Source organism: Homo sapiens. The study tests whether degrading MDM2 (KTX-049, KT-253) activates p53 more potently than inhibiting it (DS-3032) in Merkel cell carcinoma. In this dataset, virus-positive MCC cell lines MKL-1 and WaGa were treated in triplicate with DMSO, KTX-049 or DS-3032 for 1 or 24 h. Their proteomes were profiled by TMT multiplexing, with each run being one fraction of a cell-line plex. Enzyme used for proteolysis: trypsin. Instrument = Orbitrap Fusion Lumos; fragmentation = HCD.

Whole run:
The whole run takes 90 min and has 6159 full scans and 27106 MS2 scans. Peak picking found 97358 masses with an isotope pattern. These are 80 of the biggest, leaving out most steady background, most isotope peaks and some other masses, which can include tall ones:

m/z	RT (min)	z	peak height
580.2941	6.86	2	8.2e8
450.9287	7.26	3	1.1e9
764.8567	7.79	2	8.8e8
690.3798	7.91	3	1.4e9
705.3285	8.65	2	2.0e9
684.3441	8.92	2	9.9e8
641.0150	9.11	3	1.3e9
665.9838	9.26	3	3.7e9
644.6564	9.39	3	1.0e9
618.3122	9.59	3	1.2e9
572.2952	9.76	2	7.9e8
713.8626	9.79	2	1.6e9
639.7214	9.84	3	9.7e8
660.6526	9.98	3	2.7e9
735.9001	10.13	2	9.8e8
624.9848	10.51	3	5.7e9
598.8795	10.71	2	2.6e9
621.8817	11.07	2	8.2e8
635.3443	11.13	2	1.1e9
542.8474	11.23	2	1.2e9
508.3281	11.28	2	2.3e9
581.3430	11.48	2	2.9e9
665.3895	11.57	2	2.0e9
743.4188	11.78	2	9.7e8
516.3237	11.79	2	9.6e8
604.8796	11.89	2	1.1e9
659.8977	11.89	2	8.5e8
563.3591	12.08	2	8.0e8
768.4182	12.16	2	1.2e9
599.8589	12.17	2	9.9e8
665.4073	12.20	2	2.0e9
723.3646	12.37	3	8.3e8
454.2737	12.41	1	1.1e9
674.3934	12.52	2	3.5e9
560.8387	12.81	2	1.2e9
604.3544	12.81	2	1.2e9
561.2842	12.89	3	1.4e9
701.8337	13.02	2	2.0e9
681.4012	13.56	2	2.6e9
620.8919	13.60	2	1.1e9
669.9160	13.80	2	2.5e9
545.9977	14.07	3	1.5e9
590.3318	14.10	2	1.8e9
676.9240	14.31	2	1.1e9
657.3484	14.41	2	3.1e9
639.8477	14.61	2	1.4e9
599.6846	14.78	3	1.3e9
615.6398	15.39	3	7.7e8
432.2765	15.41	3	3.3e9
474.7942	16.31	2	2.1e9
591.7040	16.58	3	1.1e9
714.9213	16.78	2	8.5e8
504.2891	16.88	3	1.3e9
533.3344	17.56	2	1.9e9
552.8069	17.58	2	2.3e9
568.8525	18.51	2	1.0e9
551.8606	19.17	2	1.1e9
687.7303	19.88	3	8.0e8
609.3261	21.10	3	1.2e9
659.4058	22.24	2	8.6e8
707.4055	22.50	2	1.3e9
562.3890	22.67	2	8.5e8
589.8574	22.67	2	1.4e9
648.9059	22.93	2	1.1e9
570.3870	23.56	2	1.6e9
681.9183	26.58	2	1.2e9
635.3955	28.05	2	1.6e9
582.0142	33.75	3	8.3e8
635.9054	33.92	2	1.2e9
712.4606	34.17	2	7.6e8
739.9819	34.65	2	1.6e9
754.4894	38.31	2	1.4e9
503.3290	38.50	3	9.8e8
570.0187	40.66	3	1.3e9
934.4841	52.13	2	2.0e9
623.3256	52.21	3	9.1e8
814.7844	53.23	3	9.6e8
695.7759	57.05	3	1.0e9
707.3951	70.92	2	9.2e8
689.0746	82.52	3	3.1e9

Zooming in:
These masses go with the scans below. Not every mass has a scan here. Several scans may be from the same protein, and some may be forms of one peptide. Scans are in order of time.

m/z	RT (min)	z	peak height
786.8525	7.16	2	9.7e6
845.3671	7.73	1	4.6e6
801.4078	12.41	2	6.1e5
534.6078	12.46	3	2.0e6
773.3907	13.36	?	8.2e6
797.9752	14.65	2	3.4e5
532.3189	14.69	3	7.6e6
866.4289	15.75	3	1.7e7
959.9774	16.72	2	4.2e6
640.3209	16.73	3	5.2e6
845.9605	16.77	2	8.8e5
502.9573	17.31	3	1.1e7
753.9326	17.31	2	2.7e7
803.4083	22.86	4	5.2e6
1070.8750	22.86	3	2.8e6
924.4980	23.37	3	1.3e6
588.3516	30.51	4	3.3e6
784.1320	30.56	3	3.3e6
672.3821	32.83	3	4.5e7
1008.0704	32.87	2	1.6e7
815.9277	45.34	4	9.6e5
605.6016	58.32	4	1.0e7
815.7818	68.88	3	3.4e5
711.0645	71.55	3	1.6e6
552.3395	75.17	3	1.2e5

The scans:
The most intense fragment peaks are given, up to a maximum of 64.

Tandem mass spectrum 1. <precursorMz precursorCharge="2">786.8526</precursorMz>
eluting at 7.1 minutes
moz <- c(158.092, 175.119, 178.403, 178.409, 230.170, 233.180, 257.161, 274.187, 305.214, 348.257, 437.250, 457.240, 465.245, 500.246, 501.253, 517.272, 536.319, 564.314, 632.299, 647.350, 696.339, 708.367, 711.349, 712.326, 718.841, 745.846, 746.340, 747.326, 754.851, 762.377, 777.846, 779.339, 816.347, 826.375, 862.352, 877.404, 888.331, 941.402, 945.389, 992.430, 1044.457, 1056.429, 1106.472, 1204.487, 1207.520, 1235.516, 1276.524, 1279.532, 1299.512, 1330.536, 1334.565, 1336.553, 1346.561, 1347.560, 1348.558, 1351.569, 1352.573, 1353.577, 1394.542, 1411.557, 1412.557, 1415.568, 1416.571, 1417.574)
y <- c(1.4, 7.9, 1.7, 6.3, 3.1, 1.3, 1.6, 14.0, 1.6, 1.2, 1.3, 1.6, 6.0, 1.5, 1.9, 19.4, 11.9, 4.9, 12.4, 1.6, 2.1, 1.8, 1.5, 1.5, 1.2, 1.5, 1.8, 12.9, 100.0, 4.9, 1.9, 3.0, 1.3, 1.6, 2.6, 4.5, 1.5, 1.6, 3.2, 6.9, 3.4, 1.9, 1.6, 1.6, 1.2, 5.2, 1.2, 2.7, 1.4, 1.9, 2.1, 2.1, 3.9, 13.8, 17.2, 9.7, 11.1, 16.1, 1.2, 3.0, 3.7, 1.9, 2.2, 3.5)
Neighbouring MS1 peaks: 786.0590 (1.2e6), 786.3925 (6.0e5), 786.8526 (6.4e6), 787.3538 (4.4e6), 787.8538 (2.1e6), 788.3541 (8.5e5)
Peptide candidates:
* (+304.21)-C(+57.02)VM(+15.99)DDDNEVR (prob. 0.99)
Fragment ions:
y(1)-NH3	158.092
y(1)	175.119
y(2)-NH3	257.161
y(2)	274.187
intact tag	305.214
a(1)	437.250
b(1)	465.245
y(4)-NH3	500.246
y(4)	517.272
a(2)	536.319
b(2)	564.314
y(5)	632.299
b(3)-CH4SO	647.350
b(3)	711.349
y(6)	747.326
precursor-CH4SO^2	754.851
b(4)-CH4SO	762.377
precursor-H2O^2	777.846
b(4)	826.375
y(7)	862.352
b(5)-CH4SO	877.404
b(5)	941.402
y(8)-CH4SO	945.389
b(6)-CH4SO	992.430
y(9)-CH4SO	1044.457
b(6)	1056.429
b(7)-CH4SO	1106.472
b(8)-CH4SO	1235.516
b(8)	1299.512

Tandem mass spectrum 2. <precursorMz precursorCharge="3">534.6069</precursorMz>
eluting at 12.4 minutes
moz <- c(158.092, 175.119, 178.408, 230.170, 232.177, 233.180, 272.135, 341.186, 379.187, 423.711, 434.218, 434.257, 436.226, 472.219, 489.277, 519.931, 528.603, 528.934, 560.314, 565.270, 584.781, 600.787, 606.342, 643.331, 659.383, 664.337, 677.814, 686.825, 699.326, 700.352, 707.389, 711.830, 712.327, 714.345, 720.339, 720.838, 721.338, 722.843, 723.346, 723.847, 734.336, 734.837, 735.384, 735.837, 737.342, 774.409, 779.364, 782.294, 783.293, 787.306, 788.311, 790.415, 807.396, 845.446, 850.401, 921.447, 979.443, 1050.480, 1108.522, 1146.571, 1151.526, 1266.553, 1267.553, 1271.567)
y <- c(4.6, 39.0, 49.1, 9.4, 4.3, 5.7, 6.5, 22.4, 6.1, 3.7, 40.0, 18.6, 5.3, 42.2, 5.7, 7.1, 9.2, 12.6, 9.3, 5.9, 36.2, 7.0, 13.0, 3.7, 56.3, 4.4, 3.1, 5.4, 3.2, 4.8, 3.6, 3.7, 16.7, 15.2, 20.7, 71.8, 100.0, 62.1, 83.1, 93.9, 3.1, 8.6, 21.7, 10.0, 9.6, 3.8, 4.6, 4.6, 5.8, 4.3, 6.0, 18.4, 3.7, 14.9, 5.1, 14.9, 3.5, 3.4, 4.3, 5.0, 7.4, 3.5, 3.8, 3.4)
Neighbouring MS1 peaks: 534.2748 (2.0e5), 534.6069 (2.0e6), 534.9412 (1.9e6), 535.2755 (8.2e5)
Peptide candidates:
* (+304.21)-ETAEADVASLNR with a sodium ion in place of a proton (+21.982 Da) (unlocalised) (prob. 0.90)
Fragment ions:
y(1)-NH3	158.092
y(1)	175.119
y(2)-NH3	272.135
y(8)^2	434.218
b(1)	434.257
y(4)	489.277
precursor-H2O^3	528.603
precursor-NH3^3	528.934
y(5)	560.314
y(11)^2	584.781
b(3)	606.342
y(6)	659.383
a(4)	707.389
b(4)	735.384
y(7)-NH3	779.364
y(8)-NH3	850.401
y(9)-NH3	979.443
y(10)-NH3	1050.480
y(11)-NH3	1151.526

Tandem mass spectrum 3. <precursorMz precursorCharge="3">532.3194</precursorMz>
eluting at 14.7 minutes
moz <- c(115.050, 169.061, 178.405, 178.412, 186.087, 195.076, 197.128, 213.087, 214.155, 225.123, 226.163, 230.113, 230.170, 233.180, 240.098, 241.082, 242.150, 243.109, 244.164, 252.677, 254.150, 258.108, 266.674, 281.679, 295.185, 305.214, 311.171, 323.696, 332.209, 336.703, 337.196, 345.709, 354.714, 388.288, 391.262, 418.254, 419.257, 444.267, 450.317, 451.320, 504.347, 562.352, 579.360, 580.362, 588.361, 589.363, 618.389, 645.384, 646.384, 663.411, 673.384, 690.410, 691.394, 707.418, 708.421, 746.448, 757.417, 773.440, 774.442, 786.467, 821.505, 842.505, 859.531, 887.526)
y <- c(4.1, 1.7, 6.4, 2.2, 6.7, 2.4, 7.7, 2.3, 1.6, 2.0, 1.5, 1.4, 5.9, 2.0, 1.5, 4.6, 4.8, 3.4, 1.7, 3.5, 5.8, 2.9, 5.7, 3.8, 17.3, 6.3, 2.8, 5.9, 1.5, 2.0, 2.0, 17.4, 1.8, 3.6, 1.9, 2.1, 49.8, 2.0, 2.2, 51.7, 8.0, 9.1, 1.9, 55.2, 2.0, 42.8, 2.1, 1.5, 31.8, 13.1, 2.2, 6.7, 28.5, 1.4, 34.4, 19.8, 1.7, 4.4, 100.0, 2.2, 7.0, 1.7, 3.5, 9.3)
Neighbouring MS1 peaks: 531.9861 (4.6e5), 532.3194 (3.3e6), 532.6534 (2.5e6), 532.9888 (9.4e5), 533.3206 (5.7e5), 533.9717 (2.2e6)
Peptide candidates:
* (+304.21)-NIGGQIQEK(+304.21) (prob. 0.99)
Fragment ions:
internal-GG	115.050
internal-GQ	186.087
internal-QI-CO	214.155
y(1)^2	226.163
internal-QE-CO	230.113
internal-QE-H2O	240.098
internal-QI	242.150
internal-GGQ	243.109
internal-QE	258.108
y(2)-H2O^2	281.679
intact tag	305.214
y(3)-H2O^2	345.709
y(3)^2	354.714
a(1)	391.262
b(1)	419.257
y(1)	451.320
a(2)	504.347
y(2)-H2O	562.352
y(2)	580.362
b(3)	589.363
a(4)	618.389
b(4)	646.384
y(3)-H2O	690.410
y(3)-NH3	691.394
y(3)	708.421
a(5)	746.448
b(5)-NH3	757.417
b(5)	774.442
y(4)	821.505
a(6)	859.531
b(6)	887.526

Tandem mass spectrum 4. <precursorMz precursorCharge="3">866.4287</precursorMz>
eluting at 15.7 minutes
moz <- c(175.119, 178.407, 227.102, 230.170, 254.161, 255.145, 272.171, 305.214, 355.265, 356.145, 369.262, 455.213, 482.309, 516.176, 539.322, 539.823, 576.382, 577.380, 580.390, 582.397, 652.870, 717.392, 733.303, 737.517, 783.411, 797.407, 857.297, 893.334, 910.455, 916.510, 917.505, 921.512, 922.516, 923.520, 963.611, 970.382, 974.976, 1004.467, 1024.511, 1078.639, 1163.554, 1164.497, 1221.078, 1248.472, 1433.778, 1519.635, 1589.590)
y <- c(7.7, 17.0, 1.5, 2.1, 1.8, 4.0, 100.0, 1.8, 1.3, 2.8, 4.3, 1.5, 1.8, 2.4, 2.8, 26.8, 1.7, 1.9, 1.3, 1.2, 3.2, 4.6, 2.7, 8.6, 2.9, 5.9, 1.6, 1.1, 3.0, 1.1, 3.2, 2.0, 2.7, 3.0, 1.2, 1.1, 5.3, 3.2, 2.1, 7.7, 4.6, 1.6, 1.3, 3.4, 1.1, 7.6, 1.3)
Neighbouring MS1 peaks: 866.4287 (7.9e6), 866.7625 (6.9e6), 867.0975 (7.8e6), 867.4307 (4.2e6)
Peptide candidates:
* (+304.21)-K(+304.21)PEDPEEC(+57.02)PEEVYDPR (prob. 0.99)
Fragment ions:
y(1)	175.119
internal-PE	227.102
y(2)-H2O	254.161
y(2)-NH3	255.145
y(2)	272.171
intact tag	305.214
internal-PEE	356.145
b(1)^2	369.262
internal-PEEV	455.213
b(3)^2	482.309
internal-PEEC(+57.02)	516.176
b(4)^2	539.823
b(6)^2	652.870
b(7)^2	717.392
internal-PEEVYD	733.303
b(1)	737.517
b(8)^2	797.407
b(10)^2	910.455
b(3)	963.611
b(11)^2	974.976
y(8)	1004.467
b(12)^2	1024.511
b(4)	1078.639
b(14)^2	1163.554
y(9)	1164.497
b(7)	1433.778
y(12)	1519.635

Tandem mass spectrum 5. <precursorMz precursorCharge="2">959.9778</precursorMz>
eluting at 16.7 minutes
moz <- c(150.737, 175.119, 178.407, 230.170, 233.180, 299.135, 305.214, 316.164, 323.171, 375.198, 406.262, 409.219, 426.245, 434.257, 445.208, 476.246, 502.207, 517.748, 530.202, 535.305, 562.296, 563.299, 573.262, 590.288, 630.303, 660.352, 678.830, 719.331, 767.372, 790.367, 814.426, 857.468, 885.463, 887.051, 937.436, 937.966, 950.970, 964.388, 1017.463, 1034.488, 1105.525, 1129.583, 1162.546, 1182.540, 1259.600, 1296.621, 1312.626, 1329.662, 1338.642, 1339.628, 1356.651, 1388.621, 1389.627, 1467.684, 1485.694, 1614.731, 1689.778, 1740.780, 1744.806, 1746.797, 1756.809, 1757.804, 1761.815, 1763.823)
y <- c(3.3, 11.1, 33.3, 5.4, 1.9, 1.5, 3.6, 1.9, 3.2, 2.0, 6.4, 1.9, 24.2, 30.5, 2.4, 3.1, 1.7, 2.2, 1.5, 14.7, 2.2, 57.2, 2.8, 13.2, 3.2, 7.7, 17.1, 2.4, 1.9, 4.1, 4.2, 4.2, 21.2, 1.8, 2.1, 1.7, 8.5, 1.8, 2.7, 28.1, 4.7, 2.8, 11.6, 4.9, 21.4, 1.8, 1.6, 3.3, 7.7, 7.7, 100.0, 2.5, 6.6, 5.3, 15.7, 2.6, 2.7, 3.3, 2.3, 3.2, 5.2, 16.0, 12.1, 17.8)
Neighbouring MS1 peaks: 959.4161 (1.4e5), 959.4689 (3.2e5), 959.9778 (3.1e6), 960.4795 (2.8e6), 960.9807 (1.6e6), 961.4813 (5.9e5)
Peptide candidates:
* (+304.21)-EEPPGAPFAENTAER (prob. 0.99)
Fragment ions:
y(1)	175.119
intact tag	305.214
internal-APF	316.164
internal-PPGA	323.171
y(3)	375.198
a(1)	406.262
b(1)	434.257
internal-PFAE	445.208
y(4)	476.246
y(9)^2	517.748
a(2)	535.305
b(2)	563.299
y(5)-NH3	573.262
y(5)	590.288
y(12)^2	630.303
b(3)	660.352
y(13)^2	678.830
y(6)	719.331
y(7)	790.367
b(5)	814.426
a(6)	857.468
b(6)	885.463
y(8)	937.436
precursor-H2O^2	950.970
y(9)-NH3	1017.463
y(9)	1034.488
y(10)	1105.525
b(8)	1129.583
y(11)	1162.546
y(12)	1259.600
b(10)	1329.662
y(13)-H2O	1338.642
y(13)-NH3	1339.628
y(13)	1356.651
y(14)-H2O	1467.684
y(14)	1485.694

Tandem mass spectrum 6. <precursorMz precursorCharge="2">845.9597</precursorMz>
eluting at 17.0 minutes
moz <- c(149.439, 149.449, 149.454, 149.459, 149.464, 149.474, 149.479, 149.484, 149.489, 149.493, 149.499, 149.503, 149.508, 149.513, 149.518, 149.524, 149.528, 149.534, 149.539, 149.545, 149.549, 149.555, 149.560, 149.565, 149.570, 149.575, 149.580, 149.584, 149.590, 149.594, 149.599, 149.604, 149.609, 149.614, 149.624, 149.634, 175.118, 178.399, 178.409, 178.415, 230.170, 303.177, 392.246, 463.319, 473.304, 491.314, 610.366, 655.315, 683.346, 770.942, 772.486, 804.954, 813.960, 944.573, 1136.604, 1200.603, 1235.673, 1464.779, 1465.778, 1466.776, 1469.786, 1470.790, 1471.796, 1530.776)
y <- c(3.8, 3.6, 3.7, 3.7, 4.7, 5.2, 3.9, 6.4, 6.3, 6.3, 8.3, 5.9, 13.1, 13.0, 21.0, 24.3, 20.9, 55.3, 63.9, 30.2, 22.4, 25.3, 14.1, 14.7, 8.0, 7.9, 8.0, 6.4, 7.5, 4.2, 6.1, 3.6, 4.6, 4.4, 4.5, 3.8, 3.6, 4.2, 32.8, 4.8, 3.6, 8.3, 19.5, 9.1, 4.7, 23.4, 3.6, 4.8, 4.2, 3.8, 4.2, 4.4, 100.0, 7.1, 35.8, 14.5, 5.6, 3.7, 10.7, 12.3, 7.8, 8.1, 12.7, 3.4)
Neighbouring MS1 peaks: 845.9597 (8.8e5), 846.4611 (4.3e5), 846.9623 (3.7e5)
Peptide candidates:
* (+304.21)-SVPLATAPM(+15.99)AEQR (prob. 0.90)
Fragment ions:
y(1)	175.118
y(2)	303.177
b(1)	392.246
a(2)	463.319
b(2)-H2O	473.304
b(2)	491.314
y(6)-CH4SO	683.346
b(5)	772.486
precursor-CH4SO^2	813.960
b(7)	944.573
y(11)-CH4SO	1136.604
y(11)	1200.603
y(12)-CH4SO	1235.673

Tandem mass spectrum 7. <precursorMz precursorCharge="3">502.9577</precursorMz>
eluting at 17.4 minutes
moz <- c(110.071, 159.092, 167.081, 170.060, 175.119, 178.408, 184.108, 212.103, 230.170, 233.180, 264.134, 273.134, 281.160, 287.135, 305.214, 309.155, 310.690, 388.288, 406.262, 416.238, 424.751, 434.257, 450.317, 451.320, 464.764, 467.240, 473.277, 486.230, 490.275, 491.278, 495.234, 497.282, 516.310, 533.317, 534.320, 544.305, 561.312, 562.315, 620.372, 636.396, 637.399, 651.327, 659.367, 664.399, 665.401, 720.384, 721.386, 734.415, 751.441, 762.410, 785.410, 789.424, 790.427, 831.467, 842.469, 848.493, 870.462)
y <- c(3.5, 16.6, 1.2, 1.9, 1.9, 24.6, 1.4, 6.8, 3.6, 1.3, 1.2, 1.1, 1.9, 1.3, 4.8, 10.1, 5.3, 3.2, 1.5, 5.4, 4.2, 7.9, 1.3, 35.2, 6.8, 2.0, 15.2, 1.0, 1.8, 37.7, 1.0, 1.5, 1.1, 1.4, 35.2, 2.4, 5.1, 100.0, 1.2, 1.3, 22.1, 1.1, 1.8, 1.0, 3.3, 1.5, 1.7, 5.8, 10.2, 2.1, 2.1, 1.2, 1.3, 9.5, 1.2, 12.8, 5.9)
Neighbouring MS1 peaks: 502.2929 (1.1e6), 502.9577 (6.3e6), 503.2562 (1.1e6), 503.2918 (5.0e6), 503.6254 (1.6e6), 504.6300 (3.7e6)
Peptide candidates:
* (+304.21)-EGAPPNWK(+304.21) (prob. 0.99)
Fragment ions:
imm(W)	159.092
internal-PN-CO	184.108
internal-PN	212.103
intact tag	305.214
internal-PPN	309.155
y(2)-NH3^2	310.690
a(1)	406.262
y(4)-NH3^2	416.238
y(4)^2	424.751
b(1)	434.257
y(1)	451.320
y(5)-NH3^2	464.764
y(5)^2	473.277
b(2)	491.278
internal-PPNW	495.234
precursor-NH3^3	497.282
a(3)	534.320
b(3)-H2O	544.305
b(3)	562.315
y(2)-NH3	620.372
y(2)	637.399
b(4)	659.367
y(3)-NH3	734.415
y(3)	751.441
y(4)-NH3	831.467
a(6)	842.469
y(4)	848.493
b(6)	870.462

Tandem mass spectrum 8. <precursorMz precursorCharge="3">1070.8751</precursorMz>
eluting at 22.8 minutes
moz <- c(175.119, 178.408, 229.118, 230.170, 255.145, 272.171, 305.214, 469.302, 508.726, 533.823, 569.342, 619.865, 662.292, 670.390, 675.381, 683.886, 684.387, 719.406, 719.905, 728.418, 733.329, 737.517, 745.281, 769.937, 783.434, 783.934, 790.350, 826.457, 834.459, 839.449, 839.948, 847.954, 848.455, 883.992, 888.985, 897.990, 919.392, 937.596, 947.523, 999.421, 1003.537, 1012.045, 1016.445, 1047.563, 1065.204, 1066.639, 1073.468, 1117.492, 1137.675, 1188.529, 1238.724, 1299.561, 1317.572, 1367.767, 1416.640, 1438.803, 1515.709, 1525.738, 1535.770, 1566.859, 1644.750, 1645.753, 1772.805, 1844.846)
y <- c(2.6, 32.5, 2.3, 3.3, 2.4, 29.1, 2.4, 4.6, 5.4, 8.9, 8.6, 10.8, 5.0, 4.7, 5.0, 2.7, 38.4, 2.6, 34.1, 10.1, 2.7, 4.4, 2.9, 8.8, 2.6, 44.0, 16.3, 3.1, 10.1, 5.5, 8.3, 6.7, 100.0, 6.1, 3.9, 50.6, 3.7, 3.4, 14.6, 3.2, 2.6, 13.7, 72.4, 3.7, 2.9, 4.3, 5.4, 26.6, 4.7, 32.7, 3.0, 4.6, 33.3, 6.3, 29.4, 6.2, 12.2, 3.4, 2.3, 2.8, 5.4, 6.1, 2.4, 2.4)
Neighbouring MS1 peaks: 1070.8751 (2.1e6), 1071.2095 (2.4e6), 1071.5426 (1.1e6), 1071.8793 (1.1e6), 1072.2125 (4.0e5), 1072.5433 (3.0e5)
Peptide candidates:
* (+304.21)-K(+304.21)AEEATEAQEVVEATPEGAC(+57.02)TEPR (prob. 0.99)
Fragment ions:
y(1)	175.119
internal-EV	229.118
y(2)-NH3	255.145
y(2)	272.171
intact tag	305.214
b(3)^2	469.302
y(9)^2	508.726
b(4)^2	533.823
b(5)^2	569.342
b(6)^2	619.865
y(5)	662.292
b(7)-H2O^2	675.381
b(7)^2	684.387
b(8)^2	719.905
y(6)	733.329
b(1)	737.517
b(9)^2	783.934
y(7)	790.350
b(10)-H2O^2	839.449
b(10)-NH3^2	839.948
b(10)^2	848.455
b(11)-H2O^2	888.985
b(11)^2	897.990
y(8)	919.392
b(3)	937.596
b(12)^2	947.523
y(9)-NH3	999.421
b(13)-NH3^2	1003.537
b(13)^2	1012.045
y(9)	1016.445
b(14)^2	1047.563
precursor-NH3^3	1065.204
b(4)	1066.639
y(10)	1117.492
b(5)	1137.675
y(11)	1188.529
b(6)	1238.724
y(12)-H2O	1299.561
y(12)	1317.572
b(7)	1367.767
y(13)	1416.640
b(8)	1438.803
y(14)	1515.709
b(9)	1566.859
y(15)	1644.750
y(15)+i	1645.753
y(16)	1772.805

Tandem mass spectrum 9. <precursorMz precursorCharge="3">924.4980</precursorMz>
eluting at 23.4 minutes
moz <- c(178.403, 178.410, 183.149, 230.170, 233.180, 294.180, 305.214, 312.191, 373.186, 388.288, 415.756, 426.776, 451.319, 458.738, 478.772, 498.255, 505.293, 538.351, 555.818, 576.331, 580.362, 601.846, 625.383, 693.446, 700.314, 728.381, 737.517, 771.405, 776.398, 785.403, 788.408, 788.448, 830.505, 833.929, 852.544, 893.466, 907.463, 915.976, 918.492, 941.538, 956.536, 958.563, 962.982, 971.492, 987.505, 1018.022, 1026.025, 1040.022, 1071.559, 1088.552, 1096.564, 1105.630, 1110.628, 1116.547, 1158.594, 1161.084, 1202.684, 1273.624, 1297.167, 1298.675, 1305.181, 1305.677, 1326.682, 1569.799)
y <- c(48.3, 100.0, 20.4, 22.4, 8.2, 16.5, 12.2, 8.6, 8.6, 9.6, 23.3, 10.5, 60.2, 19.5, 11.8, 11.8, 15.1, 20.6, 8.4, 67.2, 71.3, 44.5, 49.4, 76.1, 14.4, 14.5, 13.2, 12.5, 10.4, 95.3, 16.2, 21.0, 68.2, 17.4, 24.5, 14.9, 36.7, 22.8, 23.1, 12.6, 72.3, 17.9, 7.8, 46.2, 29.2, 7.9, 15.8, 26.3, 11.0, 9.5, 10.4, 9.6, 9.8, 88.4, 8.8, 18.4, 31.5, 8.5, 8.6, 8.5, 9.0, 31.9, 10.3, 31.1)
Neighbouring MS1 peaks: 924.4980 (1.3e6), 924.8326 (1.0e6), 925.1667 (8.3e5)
Peptide candidates:
* (+304.21)-K(+304.21)DEESGGGSNPFQHLEK(+304.21) (prob. 0.99)
Fragment ions:
intact tag	305.214
internal-PFQ	373.186
y(4)^2	415.756
b(2)^2	426.776
y(1)	451.319
b(4)^2	555.818
y(2)	580.362
y(7)^2	601.846
y(3)	693.446
b(9)^2	728.381
b(1)	737.517
b(10)-H2O^2	776.398
b(10)^2	785.403
y(4)	830.505
b(11)^2	833.929
b(2)	852.544
b(12)^2	907.463
precursor-H2O^3	918.492
y(5)-NH3	941.538
y(5)	958.563
b(13)-NH3^2	962.982
b(13)^2	971.492
b(14)^2	1040.022
b(15)^2	1096.564
y(6)	1105.630
b(4)	1110.628
b(16)^2	1161.084
y(7)	1202.684
b(10)	1569.799
Likely interfering peptide: (+304.21)-EAAPDAGAEPITADSDPAYSSK(+304.21) [z=3] - b(2) 505.293, y(2) 538.351, b(3) 576.331, y(3) 625.383, b(5) 788.408, y(4) 788.448, y(6) 956.536, b(8) 987.505, y(7) 1071.559, b(9) 1116.547, y(8) 1158.594, y(9) 1273.624, b(11) 1326.682

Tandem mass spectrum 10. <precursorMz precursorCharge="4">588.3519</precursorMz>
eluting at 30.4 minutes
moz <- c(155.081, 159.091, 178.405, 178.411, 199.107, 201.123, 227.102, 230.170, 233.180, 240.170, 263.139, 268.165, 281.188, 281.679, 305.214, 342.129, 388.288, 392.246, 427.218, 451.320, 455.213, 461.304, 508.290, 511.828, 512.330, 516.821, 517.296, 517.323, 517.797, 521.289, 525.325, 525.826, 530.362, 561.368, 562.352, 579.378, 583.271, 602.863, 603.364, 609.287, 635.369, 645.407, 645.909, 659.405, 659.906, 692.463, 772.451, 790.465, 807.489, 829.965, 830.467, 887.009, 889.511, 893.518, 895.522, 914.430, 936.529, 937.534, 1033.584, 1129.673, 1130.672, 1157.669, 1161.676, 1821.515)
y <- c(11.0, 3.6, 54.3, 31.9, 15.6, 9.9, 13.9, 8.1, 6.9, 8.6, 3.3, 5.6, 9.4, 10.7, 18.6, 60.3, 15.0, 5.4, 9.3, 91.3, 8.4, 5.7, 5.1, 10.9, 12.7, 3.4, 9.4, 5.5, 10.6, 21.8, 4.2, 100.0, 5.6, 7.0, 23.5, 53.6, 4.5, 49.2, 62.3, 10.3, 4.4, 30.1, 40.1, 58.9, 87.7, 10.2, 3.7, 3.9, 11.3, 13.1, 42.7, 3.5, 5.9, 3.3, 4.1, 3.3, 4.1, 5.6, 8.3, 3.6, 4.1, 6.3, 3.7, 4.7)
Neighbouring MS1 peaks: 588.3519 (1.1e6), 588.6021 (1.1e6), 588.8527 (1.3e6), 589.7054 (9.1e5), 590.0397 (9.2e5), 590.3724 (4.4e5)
Peptide candidates:
* (+304.21)-SEPK(+304.21)PGLPEDLQK(+304.21) (prob. 0.99)
Fragment ions:
internal-PG	155.081
internal-EP-CO	199.107
internal-EP	227.102
internal-PGL	268.165
y(2)-NH3^2	281.679
intact tag	305.214
internal-PED	342.129
b(1)	392.246
y(1)	451.320
internal-LPED	455.213
y(6)-H2O^2	508.290
b(4)-H2O^2	516.821
y(6)^2	517.296
y(6)^2+i	517.797
b(2)	521.289
b(4)^2	525.826
internal-PK(+304.21)	530.362
y(2)-H2O	561.368
y(2)-NH3	562.352
y(2)	579.378
internal-PEDLQ	583.271
b(6)^2	602.863
b(6)^2+i	603.364
internal-PGLPED	609.287
b(7)^2	659.405
b(7)^2+i	659.906
y(3)	692.463
b(9)^2	772.451
y(4)-NH3	790.465
y(4)	807.489
b(10)^2	829.965
y(5)	936.529
y(6)	1033.584
b(5)-NH3	1130.672

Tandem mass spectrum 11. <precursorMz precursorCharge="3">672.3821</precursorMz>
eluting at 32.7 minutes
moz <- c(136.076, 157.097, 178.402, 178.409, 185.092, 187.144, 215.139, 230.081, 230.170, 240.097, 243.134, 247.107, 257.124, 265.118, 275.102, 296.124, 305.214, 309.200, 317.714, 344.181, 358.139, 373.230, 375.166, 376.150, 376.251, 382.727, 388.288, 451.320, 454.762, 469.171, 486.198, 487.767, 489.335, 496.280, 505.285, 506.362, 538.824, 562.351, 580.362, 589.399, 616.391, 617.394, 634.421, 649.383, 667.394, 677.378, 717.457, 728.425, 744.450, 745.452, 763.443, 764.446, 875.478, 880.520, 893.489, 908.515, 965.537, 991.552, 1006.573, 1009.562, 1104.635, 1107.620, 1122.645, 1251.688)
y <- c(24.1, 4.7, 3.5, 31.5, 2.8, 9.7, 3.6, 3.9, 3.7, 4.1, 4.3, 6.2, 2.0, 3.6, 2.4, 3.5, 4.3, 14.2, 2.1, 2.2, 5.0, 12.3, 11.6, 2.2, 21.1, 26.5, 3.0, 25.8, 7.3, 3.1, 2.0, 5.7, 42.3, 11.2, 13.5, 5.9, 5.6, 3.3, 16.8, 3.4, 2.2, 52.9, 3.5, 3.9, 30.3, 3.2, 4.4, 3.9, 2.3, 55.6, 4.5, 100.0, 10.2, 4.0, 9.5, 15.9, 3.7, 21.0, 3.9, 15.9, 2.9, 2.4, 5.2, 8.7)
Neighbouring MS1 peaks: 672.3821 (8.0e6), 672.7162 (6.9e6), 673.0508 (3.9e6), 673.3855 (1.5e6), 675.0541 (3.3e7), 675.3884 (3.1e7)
Peptide candidates:
* (+304.21)-ALQQYTLEPSEK(+304.21) (prob. 0.99)
Fragment ions:
imm(Y)	136.076
internal-PS-CO	157.097
internal-PS	185.092
internal-TL-CO	187.144
internal-TL	215.139
internal-LE	243.134
internal-YT-H2O	247.107
internal-QQ	257.124
internal-YT	265.118
intact tag	305.214
internal-TLE	344.181
b(1)	376.251
y(4)^2	382.727
y(1)	451.320
b(2)	489.335
y(2)-H2O	562.351
y(2)	580.362
a(3)	589.399
b(3)	617.394
y(3)-H2O	649.383
y(3)	667.394
a(4)	717.457
b(4)-NH3	728.425
b(4)	745.452
y(4)	764.446
y(5)-H2O	875.478
a(5)	880.520
y(5)	893.489
b(5)	908.515
b(6)-H2O	991.552
y(6)	1006.573
b(6)	1009.562
b(7)-H2O	1104.635
y(7)	1107.620
b(7)	1122.645
b(8)	1251.688

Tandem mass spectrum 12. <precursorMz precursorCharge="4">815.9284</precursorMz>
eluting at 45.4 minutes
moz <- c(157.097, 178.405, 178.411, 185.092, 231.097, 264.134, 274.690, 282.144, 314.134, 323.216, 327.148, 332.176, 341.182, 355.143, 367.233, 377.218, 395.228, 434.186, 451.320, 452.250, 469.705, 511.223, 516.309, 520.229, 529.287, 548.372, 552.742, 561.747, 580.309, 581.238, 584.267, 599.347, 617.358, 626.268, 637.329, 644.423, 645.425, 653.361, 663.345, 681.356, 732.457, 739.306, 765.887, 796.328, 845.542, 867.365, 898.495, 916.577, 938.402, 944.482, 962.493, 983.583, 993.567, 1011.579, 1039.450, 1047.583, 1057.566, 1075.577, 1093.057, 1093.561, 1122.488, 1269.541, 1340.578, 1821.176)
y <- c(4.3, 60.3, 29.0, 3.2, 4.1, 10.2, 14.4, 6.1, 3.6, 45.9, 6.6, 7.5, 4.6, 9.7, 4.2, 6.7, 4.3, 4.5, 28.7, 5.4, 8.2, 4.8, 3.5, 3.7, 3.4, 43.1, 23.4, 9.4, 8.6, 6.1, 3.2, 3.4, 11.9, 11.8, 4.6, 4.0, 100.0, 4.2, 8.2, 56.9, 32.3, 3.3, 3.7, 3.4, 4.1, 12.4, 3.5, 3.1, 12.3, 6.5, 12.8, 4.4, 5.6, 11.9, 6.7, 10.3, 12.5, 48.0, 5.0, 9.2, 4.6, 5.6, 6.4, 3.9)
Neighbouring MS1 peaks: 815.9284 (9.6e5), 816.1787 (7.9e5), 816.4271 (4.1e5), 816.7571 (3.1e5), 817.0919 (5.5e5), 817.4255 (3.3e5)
Peptide candidates:
* (+304.21)-M(+15.99)QTPPSLPPC(+57.02)PESAGAATTEALSPPK(+304.21) selected as M+1 (prob. 0.90)
Fragment ions:
internal-PS-CO	157.097
internal-PS	185.092
internal-TE	231.097
internal-PPS-H2O	264.134
y(2)^2	274.690
internal-PPS	282.144
internal-PES	314.134
y(3)^2	323.216
internal-PPC(+57.02)	355.143
internal-PPSL	395.228
y(1)	451.320
b(1)	452.250
b(2)-CH4SO	516.309
y(2)	548.372
b(2)	580.309
internal-PPC(+57.02)PE	581.238
b(3)-CH4SO	617.358
y(3)	645.425
a(3)	653.361
b(3)-H2O	663.345
b(3)	681.356
y(4)	732.457
y(5)	845.542
b(6)-CH4SO	898.495
y(6)	916.577
b(6)-H2O	944.482
b(6)	962.493
b(7)-CH4SO	1011.579
a(7)	1047.583
b(7)-H2O	1057.566
b(7)	1075.577
y(19)^2	1093.057
y(19)^2+i	1093.561

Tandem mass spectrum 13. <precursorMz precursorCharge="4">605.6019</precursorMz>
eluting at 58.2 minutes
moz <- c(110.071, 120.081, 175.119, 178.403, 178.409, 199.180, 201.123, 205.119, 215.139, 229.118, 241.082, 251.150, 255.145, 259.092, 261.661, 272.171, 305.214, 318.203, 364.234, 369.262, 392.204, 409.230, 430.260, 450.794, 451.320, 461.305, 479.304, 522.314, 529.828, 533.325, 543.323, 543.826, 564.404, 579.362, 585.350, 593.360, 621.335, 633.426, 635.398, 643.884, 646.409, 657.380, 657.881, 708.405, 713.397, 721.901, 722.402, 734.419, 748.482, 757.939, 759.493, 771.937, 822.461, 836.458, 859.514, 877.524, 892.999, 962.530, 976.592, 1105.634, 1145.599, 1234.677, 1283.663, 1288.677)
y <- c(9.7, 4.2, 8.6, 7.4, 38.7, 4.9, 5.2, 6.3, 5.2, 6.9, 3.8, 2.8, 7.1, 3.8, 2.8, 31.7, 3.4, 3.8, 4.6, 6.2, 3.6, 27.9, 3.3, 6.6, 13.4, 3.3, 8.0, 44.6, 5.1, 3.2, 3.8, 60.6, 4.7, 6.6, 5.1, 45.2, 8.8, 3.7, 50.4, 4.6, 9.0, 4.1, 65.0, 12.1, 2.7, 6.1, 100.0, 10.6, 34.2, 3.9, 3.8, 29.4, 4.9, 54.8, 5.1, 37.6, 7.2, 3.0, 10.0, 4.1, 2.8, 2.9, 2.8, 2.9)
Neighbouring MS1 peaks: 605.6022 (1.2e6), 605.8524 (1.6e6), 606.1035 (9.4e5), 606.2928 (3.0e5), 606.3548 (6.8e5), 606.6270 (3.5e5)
Peptide candidates:
* (+304.21)-K(+304.21)YGEVEEVEILLHPR (prob. 0.99)
Fragment ions:
imm(H)	110.071
y(1)	175.119
internal-EV-CO	201.123
y(3)^2	205.119
internal-EV	229.118
internal-EE-H2O	241.082
internal-LH	251.150
y(2)-NH3	255.145
internal-EE	259.092
y(4)^2	261.661
y(2)	272.171
intact tag	305.214
y(5)^2	318.203
internal-LLH	364.234
b(1)^2	369.262
y(3)-NH3	392.204
y(3)	409.230
y(7)-H2O^2	430.260
b(2)^2	450.794
b(3)^2	479.304
y(4)	522.314
b(4)^2	543.826
b(5)^2	593.360
y(5)	635.398
b(6)^2	657.881
b(7)-H2O^2	713.397
b(7)^2	722.402
y(6)	748.482
b(8)^2	771.937
b(9)^2	836.458
y(7)-H2O	859.514
y(7)	877.524
b(10)^2	892.999
y(8)	976.592
y(9)	1105.634
y(10)	1234.677

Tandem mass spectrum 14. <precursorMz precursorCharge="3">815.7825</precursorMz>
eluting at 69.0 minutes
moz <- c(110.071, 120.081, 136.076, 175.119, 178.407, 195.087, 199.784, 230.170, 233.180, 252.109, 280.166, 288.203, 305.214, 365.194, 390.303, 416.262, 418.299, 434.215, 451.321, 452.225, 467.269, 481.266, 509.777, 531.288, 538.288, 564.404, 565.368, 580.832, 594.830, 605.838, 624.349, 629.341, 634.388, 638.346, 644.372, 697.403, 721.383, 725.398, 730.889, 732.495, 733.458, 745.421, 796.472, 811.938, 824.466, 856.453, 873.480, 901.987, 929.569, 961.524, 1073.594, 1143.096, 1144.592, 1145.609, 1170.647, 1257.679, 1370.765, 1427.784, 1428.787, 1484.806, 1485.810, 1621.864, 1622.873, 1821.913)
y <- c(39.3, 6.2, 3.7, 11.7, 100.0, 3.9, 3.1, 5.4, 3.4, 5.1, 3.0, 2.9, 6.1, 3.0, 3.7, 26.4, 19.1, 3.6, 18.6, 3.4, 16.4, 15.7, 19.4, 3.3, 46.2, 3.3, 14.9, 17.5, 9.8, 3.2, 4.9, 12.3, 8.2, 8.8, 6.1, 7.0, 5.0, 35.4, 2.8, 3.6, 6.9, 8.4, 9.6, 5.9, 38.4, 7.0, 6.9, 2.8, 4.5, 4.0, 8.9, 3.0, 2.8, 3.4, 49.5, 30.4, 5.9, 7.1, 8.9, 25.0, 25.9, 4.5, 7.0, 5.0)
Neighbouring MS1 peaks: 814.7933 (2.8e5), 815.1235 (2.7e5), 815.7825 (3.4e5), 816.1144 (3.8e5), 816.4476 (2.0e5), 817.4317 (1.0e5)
Peptide candidates:
* (+304.21)-IFC(+57.02)VHGGLSPSIQTLDQIR (prob. 0.99)
Fragment ions:
imm(H)	110.071
imm(F)	120.081
y(1)	175.119
internal-HG	195.087
internal-HGG	252.109
y(2)	288.203
intact tag	305.214
internal-HGGL	365.194
a(1)	390.303
y(3)	416.262
b(1)	418.299
b(5)^2	481.266
b(6)^2	509.777
y(4)	531.288
b(7)^2	538.288
b(2)	565.368
b(8)^2	594.830
y(11)^2	629.341
b(9)^2	638.346
y(5)	644.372
a(3)	697.403
b(11)-H2O^2	721.383
b(3)	725.398
y(6)	745.421
a(4)	796.472
b(4)	824.466
y(7)-NH3	856.453
y(7)	873.480
b(5)	961.524
y(9)	1073.594
y(10)	1170.647
y(11)	1257.679
y(12)	1370.765
y(13)	1427.784
y(13)+i	1428.787
y(14)	1484.806
y(14)+i	1485.810
y(15)	1621.864
y(15)+i	1622.873

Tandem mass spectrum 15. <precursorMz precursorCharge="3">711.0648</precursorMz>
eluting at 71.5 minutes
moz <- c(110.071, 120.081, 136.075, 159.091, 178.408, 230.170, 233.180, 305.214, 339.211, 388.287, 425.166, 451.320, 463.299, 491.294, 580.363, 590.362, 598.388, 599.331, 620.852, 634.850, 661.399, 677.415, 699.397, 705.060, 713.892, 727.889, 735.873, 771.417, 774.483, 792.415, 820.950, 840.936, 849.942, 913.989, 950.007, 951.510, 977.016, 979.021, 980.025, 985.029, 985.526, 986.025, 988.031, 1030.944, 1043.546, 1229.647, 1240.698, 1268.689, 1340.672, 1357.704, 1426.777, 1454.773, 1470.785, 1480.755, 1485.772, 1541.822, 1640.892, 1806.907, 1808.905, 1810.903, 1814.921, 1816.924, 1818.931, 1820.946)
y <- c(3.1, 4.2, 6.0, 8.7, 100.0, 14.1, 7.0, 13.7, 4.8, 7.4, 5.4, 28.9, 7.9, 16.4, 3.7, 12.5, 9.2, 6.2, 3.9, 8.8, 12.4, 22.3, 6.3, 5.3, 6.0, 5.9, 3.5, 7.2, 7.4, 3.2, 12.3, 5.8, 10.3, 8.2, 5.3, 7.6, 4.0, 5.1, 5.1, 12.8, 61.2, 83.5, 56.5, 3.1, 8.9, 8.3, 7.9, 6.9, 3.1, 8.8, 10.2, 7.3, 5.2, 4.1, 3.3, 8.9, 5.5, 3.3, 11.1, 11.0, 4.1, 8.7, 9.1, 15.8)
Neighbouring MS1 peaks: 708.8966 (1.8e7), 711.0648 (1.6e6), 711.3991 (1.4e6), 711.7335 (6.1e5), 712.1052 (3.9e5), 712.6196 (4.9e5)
Peptide candidates: no peptide assigned

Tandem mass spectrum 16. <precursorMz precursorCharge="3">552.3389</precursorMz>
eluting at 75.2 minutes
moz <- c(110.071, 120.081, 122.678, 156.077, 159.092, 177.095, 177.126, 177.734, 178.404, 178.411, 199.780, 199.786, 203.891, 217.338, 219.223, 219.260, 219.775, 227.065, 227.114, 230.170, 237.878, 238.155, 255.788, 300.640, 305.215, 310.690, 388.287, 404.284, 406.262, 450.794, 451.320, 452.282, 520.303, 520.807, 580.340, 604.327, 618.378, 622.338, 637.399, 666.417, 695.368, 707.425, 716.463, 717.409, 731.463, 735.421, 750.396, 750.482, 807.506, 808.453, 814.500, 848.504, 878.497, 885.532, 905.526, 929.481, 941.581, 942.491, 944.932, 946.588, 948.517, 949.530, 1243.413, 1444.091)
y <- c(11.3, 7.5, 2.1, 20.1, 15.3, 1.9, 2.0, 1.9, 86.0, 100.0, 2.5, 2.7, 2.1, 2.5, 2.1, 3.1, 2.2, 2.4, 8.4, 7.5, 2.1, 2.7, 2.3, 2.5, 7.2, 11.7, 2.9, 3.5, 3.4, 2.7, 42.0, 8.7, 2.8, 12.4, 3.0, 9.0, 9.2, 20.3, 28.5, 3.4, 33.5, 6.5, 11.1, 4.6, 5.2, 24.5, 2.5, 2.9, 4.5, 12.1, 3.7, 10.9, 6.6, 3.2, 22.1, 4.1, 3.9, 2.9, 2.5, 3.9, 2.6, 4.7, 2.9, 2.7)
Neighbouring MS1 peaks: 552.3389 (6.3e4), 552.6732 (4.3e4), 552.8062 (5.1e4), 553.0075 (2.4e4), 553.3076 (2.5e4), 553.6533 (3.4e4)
Peptide candidates:
* (+304.21)-TESLLGLWK(+304.21) (prob. 0.99)
Fragment ions:
imm(W)	159.092
intact tag	305.215
y(2)-NH3^2	310.690
b(1)	406.262
y(1)	451.320
y(5)-NH3^2	452.282
b(3)-H2O	604.327
b(3)	622.338
y(2)	637.399
a(4)	707.425
b(4)-H2O	717.409
b(4)	735.421
y(3)	750.482
y(4)	807.506
b(5)	848.504
b(6)	905.526

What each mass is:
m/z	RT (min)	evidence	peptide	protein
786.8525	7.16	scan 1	(+304.21)-C(+57.02)VM(+15.99)DDDNEVR	COPG1
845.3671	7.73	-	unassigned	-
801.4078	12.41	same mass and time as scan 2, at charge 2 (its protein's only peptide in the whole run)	(+304.21)-ETAEADVASLNR plus a sodium ion in place of a proton (+21.982 Da), site not determined	TPM1 (or a close relative) (rests on one peptide)
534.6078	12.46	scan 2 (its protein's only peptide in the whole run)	(+304.21)-ETAEADVASLNR plus a sodium ion in place of a proton (+21.982 Da), site not determined	TPM1 (or a close relative) (rests on one peptide)
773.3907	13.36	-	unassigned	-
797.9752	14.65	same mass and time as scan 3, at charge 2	(+304.21)-NIGGQIQEK(+304.21)	UNC45A
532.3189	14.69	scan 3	(+304.21)-NIGGQIQEK(+304.21)	UNC45A
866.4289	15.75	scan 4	(+304.21)-K(+304.21)PEDPEEC(+57.02)PEEVYDPR	PSME3IP1
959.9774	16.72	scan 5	(+304.21)-EEPPGAPFAENTAER	SETD1A
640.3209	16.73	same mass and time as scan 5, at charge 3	(+304.21)-EEPPGAPFAENTAER	SETD1A
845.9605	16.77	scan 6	(+304.21)-SVPLATAPM(+15.99)AEQR	COPG1
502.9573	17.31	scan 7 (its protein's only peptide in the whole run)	(+304.21)-EGAPPNWK(+304.21)	ACTL6B (rests on one peptide)
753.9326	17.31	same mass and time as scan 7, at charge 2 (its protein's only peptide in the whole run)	(+304.21)-EGAPPNWK(+304.21)	ACTL6B (rests on one peptide)
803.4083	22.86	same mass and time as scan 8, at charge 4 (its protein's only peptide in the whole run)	(+304.21)-K(+304.21)AEEATEAQEVVEATPEGAC(+57.02)TEPR	SURF6 (rests on one peptide)
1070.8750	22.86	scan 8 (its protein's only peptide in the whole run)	(+304.21)-K(+304.21)AEEATEAQEVVEATPEGAC(+57.02)TEPR	SURF6 (rests on one peptide)
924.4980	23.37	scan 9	(+304.21)-K(+304.21)DEESGGGSNPFQHLEK(+304.21)	COPG1
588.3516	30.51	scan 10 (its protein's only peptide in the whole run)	(+304.21)-SEPK(+304.21)PGLPEDLQK(+304.21)	CMSS1 (rests on one peptide)
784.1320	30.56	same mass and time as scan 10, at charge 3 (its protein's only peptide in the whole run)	(+304.21)-SEPK(+304.21)PGLPEDLQK(+304.21)	CMSS1 (rests on one peptide)
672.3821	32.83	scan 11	(+304.21)-ALQQYTLEPSEK(+304.21)	COPG1
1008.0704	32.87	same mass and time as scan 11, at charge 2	(+304.21)-ALQQYTLEPSEK(+304.21)	COPG1
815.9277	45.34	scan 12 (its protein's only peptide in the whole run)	(+304.21)-M(+15.99)QTPPSLPPC(+57.02)PESAGAATTEALSPPK(+304.21) selected as M+1	POM121 (or a close relative) (rests on one peptide)
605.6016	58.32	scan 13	(+304.21)-K(+304.21)YGEVEEVEILLHPR	SETD1A
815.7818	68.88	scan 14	(+304.21)-IFC(+57.02)VHGGLSPSIQTLDQIR	PPP4C
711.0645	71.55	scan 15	unassigned	-
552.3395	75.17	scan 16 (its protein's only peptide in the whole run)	(+304.21)-TESLLGLWK(+304.21)	SLC25A38 (rests on one peptide)

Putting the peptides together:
- Scans 1, 6, 9 and 11: 4 peptides of Coatomer subunit gamma-1 (COPG1, Q9Y678). These scans cover residues 8-24, 516-525, 561-572 and 578-590 of its 874 residues.
- Scans 5 and 13: 2 peptides of Histone-lysine N-methyltransferase SETD1A (SETD1A, O15047). These scans cover residues 116-130 and 390-404 of its 1707 residues.